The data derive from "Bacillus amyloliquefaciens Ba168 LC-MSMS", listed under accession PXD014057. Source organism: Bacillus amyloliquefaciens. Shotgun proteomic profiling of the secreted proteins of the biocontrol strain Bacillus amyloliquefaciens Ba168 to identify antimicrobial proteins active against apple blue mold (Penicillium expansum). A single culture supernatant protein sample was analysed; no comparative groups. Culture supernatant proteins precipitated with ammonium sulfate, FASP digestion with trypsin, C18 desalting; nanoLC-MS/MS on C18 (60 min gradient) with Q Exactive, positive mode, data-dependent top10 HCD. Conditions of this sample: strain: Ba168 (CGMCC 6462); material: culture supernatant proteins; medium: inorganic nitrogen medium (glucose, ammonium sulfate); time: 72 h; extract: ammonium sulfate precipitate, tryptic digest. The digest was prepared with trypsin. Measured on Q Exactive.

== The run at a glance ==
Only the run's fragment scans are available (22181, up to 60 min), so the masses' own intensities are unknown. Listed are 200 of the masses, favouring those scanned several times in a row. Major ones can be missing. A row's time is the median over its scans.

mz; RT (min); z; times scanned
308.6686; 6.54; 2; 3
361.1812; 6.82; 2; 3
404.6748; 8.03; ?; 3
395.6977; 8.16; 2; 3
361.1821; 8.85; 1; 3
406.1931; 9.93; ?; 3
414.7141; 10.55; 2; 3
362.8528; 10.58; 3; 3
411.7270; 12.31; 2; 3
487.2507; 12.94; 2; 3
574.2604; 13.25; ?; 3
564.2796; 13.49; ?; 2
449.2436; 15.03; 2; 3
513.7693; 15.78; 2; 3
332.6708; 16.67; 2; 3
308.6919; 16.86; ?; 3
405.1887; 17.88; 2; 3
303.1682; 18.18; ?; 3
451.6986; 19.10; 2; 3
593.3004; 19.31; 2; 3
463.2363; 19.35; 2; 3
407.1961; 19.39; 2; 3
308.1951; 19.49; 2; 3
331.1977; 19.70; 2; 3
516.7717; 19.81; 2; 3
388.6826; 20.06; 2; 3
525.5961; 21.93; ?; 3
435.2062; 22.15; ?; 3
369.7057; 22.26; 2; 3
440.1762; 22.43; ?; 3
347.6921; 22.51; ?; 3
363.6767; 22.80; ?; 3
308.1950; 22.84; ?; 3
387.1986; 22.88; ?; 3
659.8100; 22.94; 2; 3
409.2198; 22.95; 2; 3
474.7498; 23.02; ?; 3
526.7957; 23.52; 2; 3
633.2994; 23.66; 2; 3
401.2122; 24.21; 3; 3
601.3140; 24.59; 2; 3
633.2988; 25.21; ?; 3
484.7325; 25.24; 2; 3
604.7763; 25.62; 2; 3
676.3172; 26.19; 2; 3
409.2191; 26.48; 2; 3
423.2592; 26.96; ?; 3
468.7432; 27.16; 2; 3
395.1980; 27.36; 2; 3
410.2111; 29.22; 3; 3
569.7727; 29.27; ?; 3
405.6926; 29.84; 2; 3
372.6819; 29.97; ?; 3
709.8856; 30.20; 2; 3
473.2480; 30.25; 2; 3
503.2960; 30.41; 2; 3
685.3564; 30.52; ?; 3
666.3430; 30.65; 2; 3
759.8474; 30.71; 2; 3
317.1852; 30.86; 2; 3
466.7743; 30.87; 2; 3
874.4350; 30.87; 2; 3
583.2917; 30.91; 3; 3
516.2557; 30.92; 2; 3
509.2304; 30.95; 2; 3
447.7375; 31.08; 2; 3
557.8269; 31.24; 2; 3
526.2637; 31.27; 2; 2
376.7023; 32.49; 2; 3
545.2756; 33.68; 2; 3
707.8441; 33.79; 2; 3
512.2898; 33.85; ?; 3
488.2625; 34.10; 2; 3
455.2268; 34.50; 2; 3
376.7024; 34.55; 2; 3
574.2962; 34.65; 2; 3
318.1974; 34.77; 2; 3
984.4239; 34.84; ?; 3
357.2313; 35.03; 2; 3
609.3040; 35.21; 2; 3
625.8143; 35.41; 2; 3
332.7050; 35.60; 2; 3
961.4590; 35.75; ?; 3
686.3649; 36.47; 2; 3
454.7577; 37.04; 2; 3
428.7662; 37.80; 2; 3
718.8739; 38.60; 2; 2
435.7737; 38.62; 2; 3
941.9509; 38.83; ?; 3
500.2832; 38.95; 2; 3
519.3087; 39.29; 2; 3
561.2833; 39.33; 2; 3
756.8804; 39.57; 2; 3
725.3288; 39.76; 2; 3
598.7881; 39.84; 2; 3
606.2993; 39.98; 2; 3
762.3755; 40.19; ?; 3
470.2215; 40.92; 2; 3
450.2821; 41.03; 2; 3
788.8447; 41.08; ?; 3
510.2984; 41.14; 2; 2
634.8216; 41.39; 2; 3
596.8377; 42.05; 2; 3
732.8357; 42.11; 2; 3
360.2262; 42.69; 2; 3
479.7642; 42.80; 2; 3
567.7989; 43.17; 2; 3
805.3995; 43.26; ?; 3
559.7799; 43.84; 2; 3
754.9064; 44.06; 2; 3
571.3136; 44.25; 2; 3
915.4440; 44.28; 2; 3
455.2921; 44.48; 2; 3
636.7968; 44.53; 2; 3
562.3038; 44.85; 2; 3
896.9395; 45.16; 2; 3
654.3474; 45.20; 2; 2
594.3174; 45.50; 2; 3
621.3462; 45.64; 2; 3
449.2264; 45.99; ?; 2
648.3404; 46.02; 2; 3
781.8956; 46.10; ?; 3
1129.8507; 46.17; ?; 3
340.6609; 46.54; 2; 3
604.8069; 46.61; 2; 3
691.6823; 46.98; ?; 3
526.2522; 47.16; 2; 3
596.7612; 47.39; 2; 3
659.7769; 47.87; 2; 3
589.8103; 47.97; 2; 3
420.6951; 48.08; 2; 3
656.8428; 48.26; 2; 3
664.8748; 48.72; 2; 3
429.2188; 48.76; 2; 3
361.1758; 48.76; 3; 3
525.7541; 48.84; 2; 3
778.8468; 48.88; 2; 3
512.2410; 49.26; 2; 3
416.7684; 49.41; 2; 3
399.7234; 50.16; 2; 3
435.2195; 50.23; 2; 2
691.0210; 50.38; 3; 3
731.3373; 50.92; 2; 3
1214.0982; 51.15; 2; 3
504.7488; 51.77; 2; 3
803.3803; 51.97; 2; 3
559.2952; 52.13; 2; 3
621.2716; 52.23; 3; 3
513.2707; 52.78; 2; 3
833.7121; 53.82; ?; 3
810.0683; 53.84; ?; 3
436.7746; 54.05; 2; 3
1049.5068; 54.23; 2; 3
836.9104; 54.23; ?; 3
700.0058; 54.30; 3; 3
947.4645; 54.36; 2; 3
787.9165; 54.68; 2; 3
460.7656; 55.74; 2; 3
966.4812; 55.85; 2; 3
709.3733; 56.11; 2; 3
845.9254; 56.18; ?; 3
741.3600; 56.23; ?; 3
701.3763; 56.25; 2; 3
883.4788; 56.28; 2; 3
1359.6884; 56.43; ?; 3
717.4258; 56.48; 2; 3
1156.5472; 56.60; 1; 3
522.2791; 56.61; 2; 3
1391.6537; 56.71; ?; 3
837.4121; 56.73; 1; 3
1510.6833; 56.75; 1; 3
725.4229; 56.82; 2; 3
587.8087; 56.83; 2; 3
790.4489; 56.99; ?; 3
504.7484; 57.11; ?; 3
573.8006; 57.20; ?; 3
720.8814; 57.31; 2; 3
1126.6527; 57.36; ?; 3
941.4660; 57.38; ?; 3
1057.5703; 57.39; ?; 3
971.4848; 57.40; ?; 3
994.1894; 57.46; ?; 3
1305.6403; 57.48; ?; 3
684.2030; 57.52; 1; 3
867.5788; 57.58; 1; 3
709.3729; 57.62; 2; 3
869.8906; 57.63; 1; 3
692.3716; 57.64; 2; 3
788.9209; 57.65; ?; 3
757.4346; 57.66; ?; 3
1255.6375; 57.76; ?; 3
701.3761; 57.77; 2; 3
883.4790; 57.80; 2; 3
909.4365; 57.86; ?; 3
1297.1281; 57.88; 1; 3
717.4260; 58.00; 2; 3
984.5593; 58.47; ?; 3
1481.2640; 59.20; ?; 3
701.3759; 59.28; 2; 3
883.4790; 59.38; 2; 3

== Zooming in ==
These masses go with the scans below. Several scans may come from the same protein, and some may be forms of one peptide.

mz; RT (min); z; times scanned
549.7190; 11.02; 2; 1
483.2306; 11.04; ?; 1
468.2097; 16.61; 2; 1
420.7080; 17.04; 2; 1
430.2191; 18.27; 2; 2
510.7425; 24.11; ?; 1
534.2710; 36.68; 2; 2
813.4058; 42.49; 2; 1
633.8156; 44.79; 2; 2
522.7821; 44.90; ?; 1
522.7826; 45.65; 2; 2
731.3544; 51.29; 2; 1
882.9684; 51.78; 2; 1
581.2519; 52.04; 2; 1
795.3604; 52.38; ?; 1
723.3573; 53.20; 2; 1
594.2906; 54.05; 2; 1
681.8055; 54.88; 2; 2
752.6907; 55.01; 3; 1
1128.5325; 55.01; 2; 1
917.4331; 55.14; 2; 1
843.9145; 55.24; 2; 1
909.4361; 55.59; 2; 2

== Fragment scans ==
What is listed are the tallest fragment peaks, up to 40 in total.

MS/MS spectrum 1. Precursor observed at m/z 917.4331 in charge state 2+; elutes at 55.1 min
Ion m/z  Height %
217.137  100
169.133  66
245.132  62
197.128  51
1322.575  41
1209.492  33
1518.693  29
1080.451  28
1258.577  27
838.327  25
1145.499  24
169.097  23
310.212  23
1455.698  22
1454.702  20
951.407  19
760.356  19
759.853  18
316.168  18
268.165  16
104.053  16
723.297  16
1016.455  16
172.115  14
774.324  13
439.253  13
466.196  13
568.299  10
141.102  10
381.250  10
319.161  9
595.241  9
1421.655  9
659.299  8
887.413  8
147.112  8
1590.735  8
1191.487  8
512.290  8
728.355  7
Match: MIAPVLEELDQEM[+15.9949]GDK (prob. 99%)
Peak annotations:
immonium M 104.053
int. AP-CO 141.102
y1 147.112
int. AP 169.097
int. PV-CO 169.133
int. PV 197.128
a2 217.137
b2 245.132
int. APV 268.165
int. PVL 310.212
b3 316.168
y3 319.161
int. IAPV 381.250
int. PVLE 439.253
y4 466.196
b5 512.290
int. PVLEE 568.299
y5 595.241
y6-CH4SO 659.299
y6 723.297
y13++ 759.853
y13++ iso1 760.356
y7-CH4SO 774.324
y7 838.327
y8-CH4SO 887.413
y8 951.407
y9-CH4SO 1016.455
y9 1080.451
y10-CH4SO 1145.499
y10-H2O 1191.487
y10 1209.492
y11-CH4SO 1258.577
y11 1322.575
y12 1421.655
y13-CH4SO 1454.702
y13-CH4SO iso1 1455.698
y13 1518.693

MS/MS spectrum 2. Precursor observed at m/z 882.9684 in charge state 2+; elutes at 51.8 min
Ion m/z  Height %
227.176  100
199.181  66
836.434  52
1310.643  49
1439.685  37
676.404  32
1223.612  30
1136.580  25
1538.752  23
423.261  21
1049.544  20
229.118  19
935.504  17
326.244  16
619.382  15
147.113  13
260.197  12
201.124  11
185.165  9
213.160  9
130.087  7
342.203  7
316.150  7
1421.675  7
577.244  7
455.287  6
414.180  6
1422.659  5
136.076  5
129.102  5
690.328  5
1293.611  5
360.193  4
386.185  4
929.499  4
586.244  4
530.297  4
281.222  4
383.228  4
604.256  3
Match: ILVESSSNVC[+57.0215]GPVYIK (prob. 90%)
Peak annotations:
y1-H2O 129.102
y1-NH3 130.087
immonium Y 136.076
y1 147.113
int. LV-CO 185.165
a2 199.181
int. VE-CO 201.124
int. LV 213.160
b2 227.176
int. VE 229.118
y2 260.197
int. VES 316.150
b3 326.244
int. LVE 342.203
int. PVY 360.193
int. VC[+57.0215]GP 414.180
y3 423.261
b4 455.287
y5 619.382
y6 676.404
y7 836.434
b9 929.499
y8 935.504
y9 1049.544
y10 1136.580
y11 1223.612
y12-NH3 1293.611
y12 1310.643
y13-H2O 1421.675
y13-NH3 1422.659
y13 1439.685
y14 1538.752

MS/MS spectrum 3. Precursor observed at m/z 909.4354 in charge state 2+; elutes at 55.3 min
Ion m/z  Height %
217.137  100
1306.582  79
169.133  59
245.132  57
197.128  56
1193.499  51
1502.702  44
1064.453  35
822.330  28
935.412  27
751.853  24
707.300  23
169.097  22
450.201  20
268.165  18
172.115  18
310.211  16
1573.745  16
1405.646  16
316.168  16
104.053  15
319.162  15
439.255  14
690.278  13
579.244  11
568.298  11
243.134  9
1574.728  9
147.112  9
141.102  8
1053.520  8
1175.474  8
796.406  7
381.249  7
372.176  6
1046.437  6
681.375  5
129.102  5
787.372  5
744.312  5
Compared with scan 1, this peptide measures about 16.00 Da lighter. Recurring here: scan 1's b2, b3, y1 and y3. Shifted by that mass: that scan's y4 to 450.201, y5 to 579.244, y6 to 707.300, y7 to 822.330, y8 to 935.412.
Match: MIAPVLEELDQEMGDK (prob. 99%)
Peak annotations:
immonium M 104.053
y1-H2O 129.102
int. AP-CO 141.102
y1 147.112
int. AP 169.097
int. PV-CO 169.133
int. PV 197.128
a2 217.137
int. LE 243.134
b2 245.132
int. APV 268.165
int. PVL 310.211
b3 316.168
y3 319.162
int. LEE 372.176
int. IAPV 381.249
int. PVLE 439.255
y4 450.201
int. PVLEE 568.298
y5 579.244
y6-NH3 690.278
y6 707.300
y13++ 751.853
y14++ 787.372
y7 822.330
y8 935.412
y9-H2O 1046.437
y9 1064.453
y10 1193.499
y11 1306.582
y12 1405.646
y13 1502.702
y14 1573.745

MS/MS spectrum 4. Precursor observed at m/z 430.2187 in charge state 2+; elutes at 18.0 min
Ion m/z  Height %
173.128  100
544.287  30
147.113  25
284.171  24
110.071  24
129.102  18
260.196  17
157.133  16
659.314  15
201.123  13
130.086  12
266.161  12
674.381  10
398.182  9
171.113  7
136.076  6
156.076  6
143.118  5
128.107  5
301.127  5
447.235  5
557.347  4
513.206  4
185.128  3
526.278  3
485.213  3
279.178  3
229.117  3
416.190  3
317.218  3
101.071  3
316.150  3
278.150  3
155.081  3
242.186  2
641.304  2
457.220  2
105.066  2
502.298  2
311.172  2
Match: SIDPYHK (prob. 99%)
Peak annotations:
immonium H 110.071
y1-H2O 129.102
y1-NH3 130.086
immonium Y 136.076
y1 147.113
a2 173.128
b2 201.123
int. ID 229.117
y2-H2O 266.161
y2 284.171
int. YH 301.127
b3 316.150
int. PYH 398.182
y3 447.235
int. DPYH 513.206
y4-H2O 526.278
y4 544.287
y5-H2O 641.304
y5 659.314

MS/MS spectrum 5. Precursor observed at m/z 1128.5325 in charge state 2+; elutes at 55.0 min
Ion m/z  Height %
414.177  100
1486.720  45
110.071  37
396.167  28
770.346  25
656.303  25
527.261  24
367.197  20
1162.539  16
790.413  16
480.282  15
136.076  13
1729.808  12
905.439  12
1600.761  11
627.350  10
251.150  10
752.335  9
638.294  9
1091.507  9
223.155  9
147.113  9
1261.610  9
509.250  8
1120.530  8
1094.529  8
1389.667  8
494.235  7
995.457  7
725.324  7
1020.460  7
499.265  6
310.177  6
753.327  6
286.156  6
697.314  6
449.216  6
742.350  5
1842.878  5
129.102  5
Match: EFHIENPGAVAADDYFLGYK (prob. 99%)
Peak annotations:
immonium H 110.071
y1-H2O 129.102
immonium Y 136.076
y1 147.113
int. HI-CO 223.155
int. HI 251.150
y2 310.177
y3 367.197
b3-H2O 396.167
b3 414.177
y4 480.282
int. HIEN 494.235
a4 499.265
b4-H2O 509.250
b4 527.261
y5 627.350
b5-H2O 638.294
b5 656.303
a6 742.350
b6-H2O 752.335
b6-NH3 753.327
b6 770.346
y6 790.413
y7 905.439
b9 995.457
y8 1020.460
y9 1091.507
b10 1094.529
y10 1162.539
y11 1261.610
y13 1389.667
y14 1486.720
y15 1600.761
y16 1729.808
y17 1842.878

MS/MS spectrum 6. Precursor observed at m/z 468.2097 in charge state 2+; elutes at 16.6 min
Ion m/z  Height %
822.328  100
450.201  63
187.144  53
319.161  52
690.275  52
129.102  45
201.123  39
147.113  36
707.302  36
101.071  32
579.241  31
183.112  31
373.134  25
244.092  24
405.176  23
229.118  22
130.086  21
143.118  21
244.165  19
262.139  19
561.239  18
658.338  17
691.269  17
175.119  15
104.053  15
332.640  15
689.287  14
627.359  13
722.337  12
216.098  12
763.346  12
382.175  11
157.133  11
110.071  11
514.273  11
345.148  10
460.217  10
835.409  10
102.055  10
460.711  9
Compared with scan 3, the neutral mass is about 882.45 Da lighter. Recurring here: scan 3's y1, y3, y4, y5, y6 and y7.
Match: LDQEMGDK (prob. 99%)
Peak annotations:
immonium Q 101.071
immonium E 102.055
immonium M 104.053
y1-H2O 129.102
y1-NH3 130.086
y1 147.113
a2 201.123
int. DQ-CO 216.098
b2 229.118
int. DQ 244.092
y2 262.139
y3 319.161
y6-H2O++ 345.148
int. DQE 373.134
y4 450.201
y5 579.241
y6-H2O 689.287
y6-NH3 690.275
y6 707.302
y7 822.328

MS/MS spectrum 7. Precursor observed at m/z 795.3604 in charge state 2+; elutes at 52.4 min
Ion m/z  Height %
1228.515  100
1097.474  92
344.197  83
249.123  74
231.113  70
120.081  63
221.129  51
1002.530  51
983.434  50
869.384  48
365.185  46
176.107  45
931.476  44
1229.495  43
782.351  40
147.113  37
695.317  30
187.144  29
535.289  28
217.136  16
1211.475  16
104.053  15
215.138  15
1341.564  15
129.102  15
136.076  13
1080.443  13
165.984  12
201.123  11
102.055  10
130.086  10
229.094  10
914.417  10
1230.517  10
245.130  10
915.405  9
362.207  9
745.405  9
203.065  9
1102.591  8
Match: FTIMNNSSC[+57.0215]GLSMK (prob. 99%)
Peak annotations:
immonium M 104.053
immonium F 120.081
y1-H2O 129.102
y1-NH3 130.086
y1 147.113
int. TI-CO 187.144
int. LS 201.123
int. TI 215.138
int. IM-CO 217.136
a2 221.129
int. NN 229.094
b2-H2O 231.113
int. IM 245.130
b2 249.123
b3-H2O 344.197
b3 362.207
y3 365.185
y5 535.289
y6 695.317
y7 782.351
y8 869.384
y9 983.434
y10-NH3 1080.443
y10 1097.474
y11-NH3 1211.475
y11 1228.515

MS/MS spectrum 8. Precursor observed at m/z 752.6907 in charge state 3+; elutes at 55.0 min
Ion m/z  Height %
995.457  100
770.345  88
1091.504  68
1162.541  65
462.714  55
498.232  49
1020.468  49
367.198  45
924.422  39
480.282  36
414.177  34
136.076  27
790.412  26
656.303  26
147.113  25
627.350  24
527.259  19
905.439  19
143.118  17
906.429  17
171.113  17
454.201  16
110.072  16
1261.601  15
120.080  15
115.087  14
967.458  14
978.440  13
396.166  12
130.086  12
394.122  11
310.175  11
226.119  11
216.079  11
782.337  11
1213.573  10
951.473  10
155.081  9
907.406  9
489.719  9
The same neutral mass as scan 5, in a different charge state and at about the same time. Shared peaks include that scan's y4, y5, y6, y7, y8, y9, y10 and y11.
Match: EFHIENPGAVAADDYFLGYK (prob. 99%)
Peak annotations:
immonium H 110.072
immonium F 120.080
y1-NH3 130.086
immonium Y 136.076
int. AV-CO 143.118
y1 147.113
int. PG 155.081
int. AV 171.113
int. PGA 226.119
y2 310.175
y3 367.198
int. DDY 394.122
b3-H2O 396.166
b3 414.177
b8-NH3++ 454.201
b8++ 462.714
y4 480.282
b9-NH3++ 489.719
b9++ 498.232
b4 527.259
y5 627.350
b5 656.303
b6 770.345
y6 790.412
y7 905.439
b8 924.422
a9 967.458
b9 995.457
y8 1020.468
y9 1091.504
y10 1162.541
y11 1261.601

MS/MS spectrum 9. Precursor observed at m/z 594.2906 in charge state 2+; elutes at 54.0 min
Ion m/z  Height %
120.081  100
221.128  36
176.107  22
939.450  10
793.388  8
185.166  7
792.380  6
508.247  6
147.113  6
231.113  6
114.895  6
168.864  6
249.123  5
Match: FTFNGLEMTK (prob. 75%); something else (prob. 25%)
Peak annotations:
immonium F 120.081
y1 147.113
a2 221.128
b2-H2O 231.113
b2 249.123
y4 508.247
y7 792.380
y8 939.450

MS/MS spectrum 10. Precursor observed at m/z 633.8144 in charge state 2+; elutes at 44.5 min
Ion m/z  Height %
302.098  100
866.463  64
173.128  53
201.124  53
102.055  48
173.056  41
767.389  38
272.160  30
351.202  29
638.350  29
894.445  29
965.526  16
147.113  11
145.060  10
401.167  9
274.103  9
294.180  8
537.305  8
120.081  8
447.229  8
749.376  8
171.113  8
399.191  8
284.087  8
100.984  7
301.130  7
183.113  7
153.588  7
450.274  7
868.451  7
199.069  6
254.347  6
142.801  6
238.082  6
Match: DGEVVETSVGFK (prob. 99%)
Peak annotations:
immonium E 102.055
immonium F 120.081
a2 145.060
y1 147.113
b2 173.056
a3 274.103
b3-H2O 284.087
y2 294.180
b3 302.098
y3 351.202
b4 401.167
y4 450.274
y5 537.305
y6 638.350
y7-H2O 749.376
y7 767.389
y8 866.463
y9 965.526

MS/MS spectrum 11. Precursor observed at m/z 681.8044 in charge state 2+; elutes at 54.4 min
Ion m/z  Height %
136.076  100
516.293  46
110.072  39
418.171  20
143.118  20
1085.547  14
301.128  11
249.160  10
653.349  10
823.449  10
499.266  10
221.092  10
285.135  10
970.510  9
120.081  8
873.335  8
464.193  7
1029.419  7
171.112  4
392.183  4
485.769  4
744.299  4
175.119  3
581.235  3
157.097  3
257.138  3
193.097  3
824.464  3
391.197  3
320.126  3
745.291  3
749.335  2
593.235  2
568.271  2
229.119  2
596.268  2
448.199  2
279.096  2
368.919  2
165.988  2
Match: GLYGVEYYHFD (prob. 99%)
Peak annotations:
immonium H 110.072
immonium F 120.081
immonium Y 136.076
a2 143.118
int. GV 157.097
b2 171.112
int. YG-CO 193.097
int. YG 221.092
int. VE 229.119
int. HF-CO 257.138
int. HF 285.135
int. YH 301.128
b4 391.197
int. VEY 392.183
y3 418.171
int. YHF 448.199
int. YYH 464.193
y4 581.235
int. EYYH 593.235
y5 744.299
y6 873.335
y8 1029.419

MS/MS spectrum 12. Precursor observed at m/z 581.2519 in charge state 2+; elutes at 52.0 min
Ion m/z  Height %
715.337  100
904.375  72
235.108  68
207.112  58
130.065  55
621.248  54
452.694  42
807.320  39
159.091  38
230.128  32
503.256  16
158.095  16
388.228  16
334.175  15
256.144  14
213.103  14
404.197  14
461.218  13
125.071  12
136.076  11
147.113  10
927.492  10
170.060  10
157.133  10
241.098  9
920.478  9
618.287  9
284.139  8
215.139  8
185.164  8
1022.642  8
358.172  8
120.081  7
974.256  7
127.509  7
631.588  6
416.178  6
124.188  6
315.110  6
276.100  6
Match: WAPWC[+57.0215]GPC[+57.0215]K (prob. 99%)
Peak annotations:
y1 147.113
immonium W 159.091
a2 230.128
int. C[+57.0215]GP 315.110
y3 404.197
y7++ 452.694
y4 461.218
y5 621.248
y6 807.320
y7 904.375

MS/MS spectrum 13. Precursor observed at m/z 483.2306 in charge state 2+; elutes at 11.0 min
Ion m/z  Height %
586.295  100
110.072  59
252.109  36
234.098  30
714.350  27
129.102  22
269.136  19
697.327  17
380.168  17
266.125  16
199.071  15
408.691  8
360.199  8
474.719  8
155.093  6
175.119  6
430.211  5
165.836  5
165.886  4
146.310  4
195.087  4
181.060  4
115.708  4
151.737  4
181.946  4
Match: GGHQPEQGR (prob. 99%)
Peak annotations:
immonium H 110.072
y1 175.119
int. GH 195.087
b3-H2O 234.098
b3 252.109
int. HQ 266.125
y3 360.199
b4 380.168
prec-NH3++ 474.719
y5 586.295
y6-NH3 697.327
y6 714.350

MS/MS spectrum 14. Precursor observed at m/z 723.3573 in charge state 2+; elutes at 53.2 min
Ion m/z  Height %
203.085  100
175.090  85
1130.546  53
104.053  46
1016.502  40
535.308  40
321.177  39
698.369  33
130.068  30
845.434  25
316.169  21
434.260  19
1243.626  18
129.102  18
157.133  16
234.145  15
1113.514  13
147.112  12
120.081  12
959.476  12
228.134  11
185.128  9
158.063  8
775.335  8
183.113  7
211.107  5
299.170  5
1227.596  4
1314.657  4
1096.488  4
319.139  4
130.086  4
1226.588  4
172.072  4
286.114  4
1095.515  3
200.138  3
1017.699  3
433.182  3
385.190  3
Match: MALNGNFYTLSSK (prob. 99%)
Peak annotations:
immonium M 104.053
immonium F 120.081
y1-H2O 129.102
y1-NH3 130.086
y1 147.112
int. AL-CO 157.133
int. NG 172.072
a2 175.090
int. AL 185.128
int. LN-CO 200.138
b2 203.085
int. LN 228.134
y2 234.145
int. NGN 286.114
int. ALN 299.170
b3 316.169
int. GNF 319.139
y3 321.177
int. NGNF 433.182
y4 434.260
y5 535.308
y6 698.369
y7 845.434
y8 959.476
y9 1016.502
y10-NH3 1113.514
y10 1130.546
y11 1243.626
y12 1314.657

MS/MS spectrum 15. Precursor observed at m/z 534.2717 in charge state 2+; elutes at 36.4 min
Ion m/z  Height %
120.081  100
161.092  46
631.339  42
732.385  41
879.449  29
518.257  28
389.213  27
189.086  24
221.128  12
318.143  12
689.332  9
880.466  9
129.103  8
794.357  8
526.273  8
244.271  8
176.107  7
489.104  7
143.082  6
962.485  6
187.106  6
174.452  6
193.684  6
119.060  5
Match: TSFTLEGNAK (prob. 99%)
Peak annotations:
immonium F 120.081
y1-H2O 129.103
a2 161.092
b2 189.086
b3-H2O 318.143
y4 389.213
y5 518.257
y6 631.339
y7 732.385
y8 879.449

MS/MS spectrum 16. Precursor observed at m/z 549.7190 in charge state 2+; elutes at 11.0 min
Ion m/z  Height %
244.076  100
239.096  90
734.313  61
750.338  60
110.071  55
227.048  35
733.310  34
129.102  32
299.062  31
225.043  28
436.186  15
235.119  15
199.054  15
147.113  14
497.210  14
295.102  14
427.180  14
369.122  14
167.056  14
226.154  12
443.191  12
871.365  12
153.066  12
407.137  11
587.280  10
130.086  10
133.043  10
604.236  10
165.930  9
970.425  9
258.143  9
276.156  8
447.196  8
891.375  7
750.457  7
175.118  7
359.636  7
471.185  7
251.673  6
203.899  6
Match: no confident match

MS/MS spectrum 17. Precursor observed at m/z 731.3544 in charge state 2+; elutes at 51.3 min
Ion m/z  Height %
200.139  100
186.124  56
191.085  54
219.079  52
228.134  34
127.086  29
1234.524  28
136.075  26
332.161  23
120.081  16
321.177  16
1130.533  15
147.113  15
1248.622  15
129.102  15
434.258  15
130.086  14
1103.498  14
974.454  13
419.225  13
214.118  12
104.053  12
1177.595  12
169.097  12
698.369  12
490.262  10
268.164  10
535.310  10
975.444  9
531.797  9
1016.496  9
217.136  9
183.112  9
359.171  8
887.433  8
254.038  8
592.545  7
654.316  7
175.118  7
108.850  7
Relative to scan 14, this peptide measures about 15.99 Da heavier. Shared peaks include scan 14's y1, y3, y4, y5, y6, y9 and y10. Moved by the same mass: scan 14's b2 to 219.079, b3 to 332.161.
Match: M[+15.9949]ALNGNFYTLSSK (prob. 99%)
Peak annotations:
immonium M 104.053
immonium F 120.081
y1-H2O 129.102
y1-NH3 130.086
immonium Y 136.075
y1 147.113
a2 191.085
b2 219.079
b3-CH4SO 268.164
y3 321.177
b3 332.161
y4 434.258
y5 535.310
y6 698.369
y9 1016.496
y10 1130.533
Likely co-fragmented peptide: NLMESSFYASGQK, charge 2, m/z 731.34; its peaks: b2 228.134, b3 359.171, y4 419.225, y5 490.262, y9 974.454, y10 1103.498

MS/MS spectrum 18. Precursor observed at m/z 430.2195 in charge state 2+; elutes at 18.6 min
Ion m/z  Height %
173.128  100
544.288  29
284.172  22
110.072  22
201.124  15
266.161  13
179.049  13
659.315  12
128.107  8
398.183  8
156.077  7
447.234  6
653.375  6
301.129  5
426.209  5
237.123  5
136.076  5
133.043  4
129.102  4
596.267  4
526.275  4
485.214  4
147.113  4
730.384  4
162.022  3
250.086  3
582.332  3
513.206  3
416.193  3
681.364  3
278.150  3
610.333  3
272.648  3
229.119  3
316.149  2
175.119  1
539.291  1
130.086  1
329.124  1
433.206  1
The same precursor as scan 4. Shared peaks include scan 4's b2, b3, y1, y2, y3, y4 and y5.
Match: SIDPYHK (prob. 99%)
Peak annotations:
immonium H 110.072
y1-H2O 129.102
y1-NH3 130.086
immonium Y 136.076
y1 147.113
a2 173.128
b2 201.124
int. ID 229.119
y2-H2O 266.161
y4++ 272.648
y2 284.172
int. YH 301.129
b3 316.149
int. PYH 398.183
y3 447.234
int. DPYH 513.206
y4-H2O 526.275
y4 544.288
y5 659.315

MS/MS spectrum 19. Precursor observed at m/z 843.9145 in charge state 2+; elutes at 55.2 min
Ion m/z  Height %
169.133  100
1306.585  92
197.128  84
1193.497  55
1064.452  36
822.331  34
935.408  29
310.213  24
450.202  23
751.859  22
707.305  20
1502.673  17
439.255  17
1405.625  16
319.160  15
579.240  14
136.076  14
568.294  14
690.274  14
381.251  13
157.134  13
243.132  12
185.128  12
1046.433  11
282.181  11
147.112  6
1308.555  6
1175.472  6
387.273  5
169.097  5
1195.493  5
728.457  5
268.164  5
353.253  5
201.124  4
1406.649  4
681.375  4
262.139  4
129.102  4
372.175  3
Compared with scan 3, this peptide measures about 131.04 Da lighter. The peaks in common include scan 3's y6, y7, y8, y9, y10, y11, y12 and y13++. Shifted by that mass: that scan's b3 to 185.128 (b2 here).
Match: IAPVLEELDQEMGDK (prob. 99%)
Peak annotations:
y1-H2O 129.102
y1 147.112
a2 157.134
int. AP 169.097
int. PV-CO 169.133
b2 185.128
int. PV 197.128
int. LE 243.132
y2 262.139
int. APV 268.164
b3 282.181
int. PVL 310.213
y3 319.160
a4 353.253
int. LEE 372.175
b4 381.251
int. PVLE 439.255
y4 450.202
int. PVLEE 568.294
y5 579.240
int. PVLEEL 681.375
y6-NH3 690.274
y6 707.305
y13++ 751.859
y7 822.331
y8 935.408
y9-H2O 1046.433
y9 1064.452
y10-H2O 1175.472
y10 1193.497
y11 1306.585
y12 1405.625

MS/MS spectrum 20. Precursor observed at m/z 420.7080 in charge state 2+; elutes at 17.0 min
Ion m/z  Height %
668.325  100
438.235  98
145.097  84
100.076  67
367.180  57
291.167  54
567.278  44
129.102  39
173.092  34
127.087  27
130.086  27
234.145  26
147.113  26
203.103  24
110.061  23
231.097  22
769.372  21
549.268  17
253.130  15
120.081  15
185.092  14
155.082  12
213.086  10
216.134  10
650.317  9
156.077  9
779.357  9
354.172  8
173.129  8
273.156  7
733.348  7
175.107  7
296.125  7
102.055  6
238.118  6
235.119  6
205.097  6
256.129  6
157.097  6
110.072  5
Match: ATTEFGSK (prob. 99%)
Peak annotations:
immonium E 102.055
immonium F 120.081
y1-H2O 129.102
y1-NH3 130.086
a2 145.097
y1 147.113
b2-H2O 155.082
b2 173.092
int. TT-CO 175.107
int. TT-H2O 185.092
int. TT 203.103
int. FG 205.097
int. TE-H2O 213.086
y2-H2O 216.134
int. TE 231.097
y2 234.145
b3-H2O 256.129
y3-H2O 273.156
y3 291.167
y4 438.235
y5-H2O 549.268
y5 567.278
y6-H2O 650.317
y6 668.325
y7 769.372

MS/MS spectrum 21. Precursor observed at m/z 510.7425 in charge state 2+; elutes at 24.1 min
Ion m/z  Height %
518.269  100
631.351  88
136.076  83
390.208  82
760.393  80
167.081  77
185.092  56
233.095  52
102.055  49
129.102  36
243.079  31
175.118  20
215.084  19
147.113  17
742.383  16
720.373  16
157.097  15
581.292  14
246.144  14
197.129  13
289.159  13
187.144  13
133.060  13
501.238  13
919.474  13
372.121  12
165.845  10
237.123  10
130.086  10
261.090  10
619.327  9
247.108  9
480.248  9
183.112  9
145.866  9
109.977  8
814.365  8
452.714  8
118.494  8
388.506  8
Match: EMELQTNR (prob. 99%)
Peak annotations:
a1 102.055
y1 175.118
a2 233.095
b2-H2O 243.079
b2 261.090
y2 289.159
b3-H2O 372.121
y3 390.208
y4-NH3 501.238
y4 518.269
y5 631.351
y6-H2O 742.383
y6 760.393

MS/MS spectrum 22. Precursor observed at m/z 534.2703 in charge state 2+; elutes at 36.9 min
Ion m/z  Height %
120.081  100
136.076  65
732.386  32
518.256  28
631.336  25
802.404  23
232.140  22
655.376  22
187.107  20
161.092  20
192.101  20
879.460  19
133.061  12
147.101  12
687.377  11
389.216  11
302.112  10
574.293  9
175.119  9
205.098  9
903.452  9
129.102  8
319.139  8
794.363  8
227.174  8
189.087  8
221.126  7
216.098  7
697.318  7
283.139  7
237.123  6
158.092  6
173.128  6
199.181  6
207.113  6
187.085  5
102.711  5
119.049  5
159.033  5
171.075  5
The same precursor as scan 15. Recurring here: that scan's b2, y4, y5, y6, y7 and y8.
Match: TSFTLEGNAK (prob. 99%)
Peak annotations:
immonium F 120.081
y1-H2O 129.102
a2 161.092
b2-H2O 171.075
b2 189.087
y4 389.216
y5 518.256
y6 631.336
y7 732.386
y8 879.460

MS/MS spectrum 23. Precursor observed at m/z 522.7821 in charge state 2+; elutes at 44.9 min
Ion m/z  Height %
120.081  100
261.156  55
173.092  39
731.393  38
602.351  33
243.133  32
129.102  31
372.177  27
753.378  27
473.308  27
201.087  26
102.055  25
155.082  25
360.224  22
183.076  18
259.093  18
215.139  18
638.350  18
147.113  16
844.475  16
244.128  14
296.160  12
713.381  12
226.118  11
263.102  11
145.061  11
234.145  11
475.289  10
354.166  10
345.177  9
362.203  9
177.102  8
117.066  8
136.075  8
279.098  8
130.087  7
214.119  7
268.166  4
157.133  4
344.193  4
Match: EALEELVNK (prob. 99%)
Peak annotations:
a1 102.055
y1-H2O 129.102
y1-NH3 130.087
y1 147.113
a2 173.092
b2-H2O 183.076
b2 201.087
int. VN 214.119
int. LE-CO 215.139
int. LE 243.133
y2-NH3 244.128
int. EE 259.093
y2 261.156
b3-H2O 296.160
int. LEE-H2O 354.166
y3 360.224
int. LEE 372.177
y4 473.308
y5 602.351
y6-H2O 713.381
y6 731.393
y7 844.475
Likely co-fragmented peptide: SGFDYLQSK, charge 2, m/z 522.75; its peaks: b2 145.061, y2 234.145, y3 362.203, y4 475.289, y5 638.350, y6 753.378

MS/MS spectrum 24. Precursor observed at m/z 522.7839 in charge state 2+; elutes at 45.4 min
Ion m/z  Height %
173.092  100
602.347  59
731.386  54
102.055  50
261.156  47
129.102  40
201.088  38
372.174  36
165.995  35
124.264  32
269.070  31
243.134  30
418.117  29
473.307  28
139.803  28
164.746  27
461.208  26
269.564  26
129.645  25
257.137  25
The same precursor as scan 23. Recurring here: that scan's b2, y2, y4, y5 and y6.
Match: EALEELVNK (prob. 99%)
Peak annotations:
a1 102.055
y1-H2O 129.102
a2 173.092
b2 201.088
int. LE 243.134
y2 261.156
int. LEE 372.174
y4 473.307
y5 602.347
y6 731.386

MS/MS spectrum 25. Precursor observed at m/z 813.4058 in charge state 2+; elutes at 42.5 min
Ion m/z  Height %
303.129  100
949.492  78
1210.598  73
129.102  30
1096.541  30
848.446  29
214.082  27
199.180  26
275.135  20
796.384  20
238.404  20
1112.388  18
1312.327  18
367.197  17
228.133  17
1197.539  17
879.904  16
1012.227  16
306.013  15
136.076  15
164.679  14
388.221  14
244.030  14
Match: SSGAINFTSGQSQTLK (prob. 90%)
Peak annotations:
y1-H2O 129.102
b3-H2O 214.082
int. IN 228.133
a4 275.135
b4 303.129
y8 848.446
y9 949.492
y11 1210.598

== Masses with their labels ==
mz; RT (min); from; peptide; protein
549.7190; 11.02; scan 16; no label; -
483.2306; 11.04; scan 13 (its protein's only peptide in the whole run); GGHQPEQGR; thiD (rests on one peptide)
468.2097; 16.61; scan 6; LDQEMGDK; trxA
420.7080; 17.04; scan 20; ATTEFGSK; Uncharacterized protein (A0AAP4DJ14)
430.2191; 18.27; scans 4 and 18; SIDPYHK; Uncharacterized protein (A0AAP4DJ14)
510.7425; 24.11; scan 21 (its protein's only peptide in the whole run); EMELQTNR; dck (rests on one peptide)
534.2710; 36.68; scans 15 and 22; TSFTLEGNAK; Uncharacterized protein (A0AAP4DJ14)
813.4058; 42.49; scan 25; SSGAINFTSGQSQTLK; Flagellar hook-associated protein 2 (A0AAP4DI81)
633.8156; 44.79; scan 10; DGEVVETSVGFK; trxA
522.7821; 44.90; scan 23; EALEELVNK; trxA
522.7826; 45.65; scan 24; EALEELVNK; trxA
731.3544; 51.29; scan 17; M[+15.9949]ALNGNFYTLSSK; Uncharacterized protein (A0AAP4DJ14)
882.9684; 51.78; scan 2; ILVESSSNVC[+57.0215]GPVYIK; Uncharacterized protein (A0AAP4DJ14)
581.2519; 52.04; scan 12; WAPWC[+57.0215]GPC[+57.0215]K; trxA
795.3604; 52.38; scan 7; FTIMNNSSC[+57.0215]GLSMK; Uncharacterized protein (A0AAP4DJ14)
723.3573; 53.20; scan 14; MALNGNFYTLSSK; Uncharacterized protein (A0AAP4DJ14)
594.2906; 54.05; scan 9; FTFNGLEMTK (uncertain); Flagellar hook-associated protein 2 (A0AAP4DI81), if the peptide is right
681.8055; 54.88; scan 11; GLYGVEYYHFD; Uncharacterized protein (A0AAP4DJ14)
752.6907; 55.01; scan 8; EFHIENPGAVAADDYFLGYK; Uncharacterized protein (A0AAP4DJ14)
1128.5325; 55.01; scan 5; EFHIENPGAVAADDYFLGYK; Uncharacterized protein (A0AAP4DJ14)
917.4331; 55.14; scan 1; MIAPVLEELDQEM[+15.9949]GDK; trxA
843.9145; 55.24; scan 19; IAPVLEELDQEMGDK; trxA
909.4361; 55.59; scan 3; MIAPVLEELDQEMGDK; trxA

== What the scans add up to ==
- Scans 1, 3, 6, 10, 12, 19, 23 and 24: 6 peptides of Thioredoxin (trxA, A0A0D7XV65). These scans cover residues 25-49, 80-91 and 94-102 of its 104 residues.
- Scans 2, 4, 5, 7, 8, 11, 14, 15, 17, 18, 20 and 22: 8 peptides of Uncharacterized protein (PV946_14535, A0AAP4DJ14). These scans cover residues 24-75, 79-91, 107-113 and 116-142 of its 142 residues.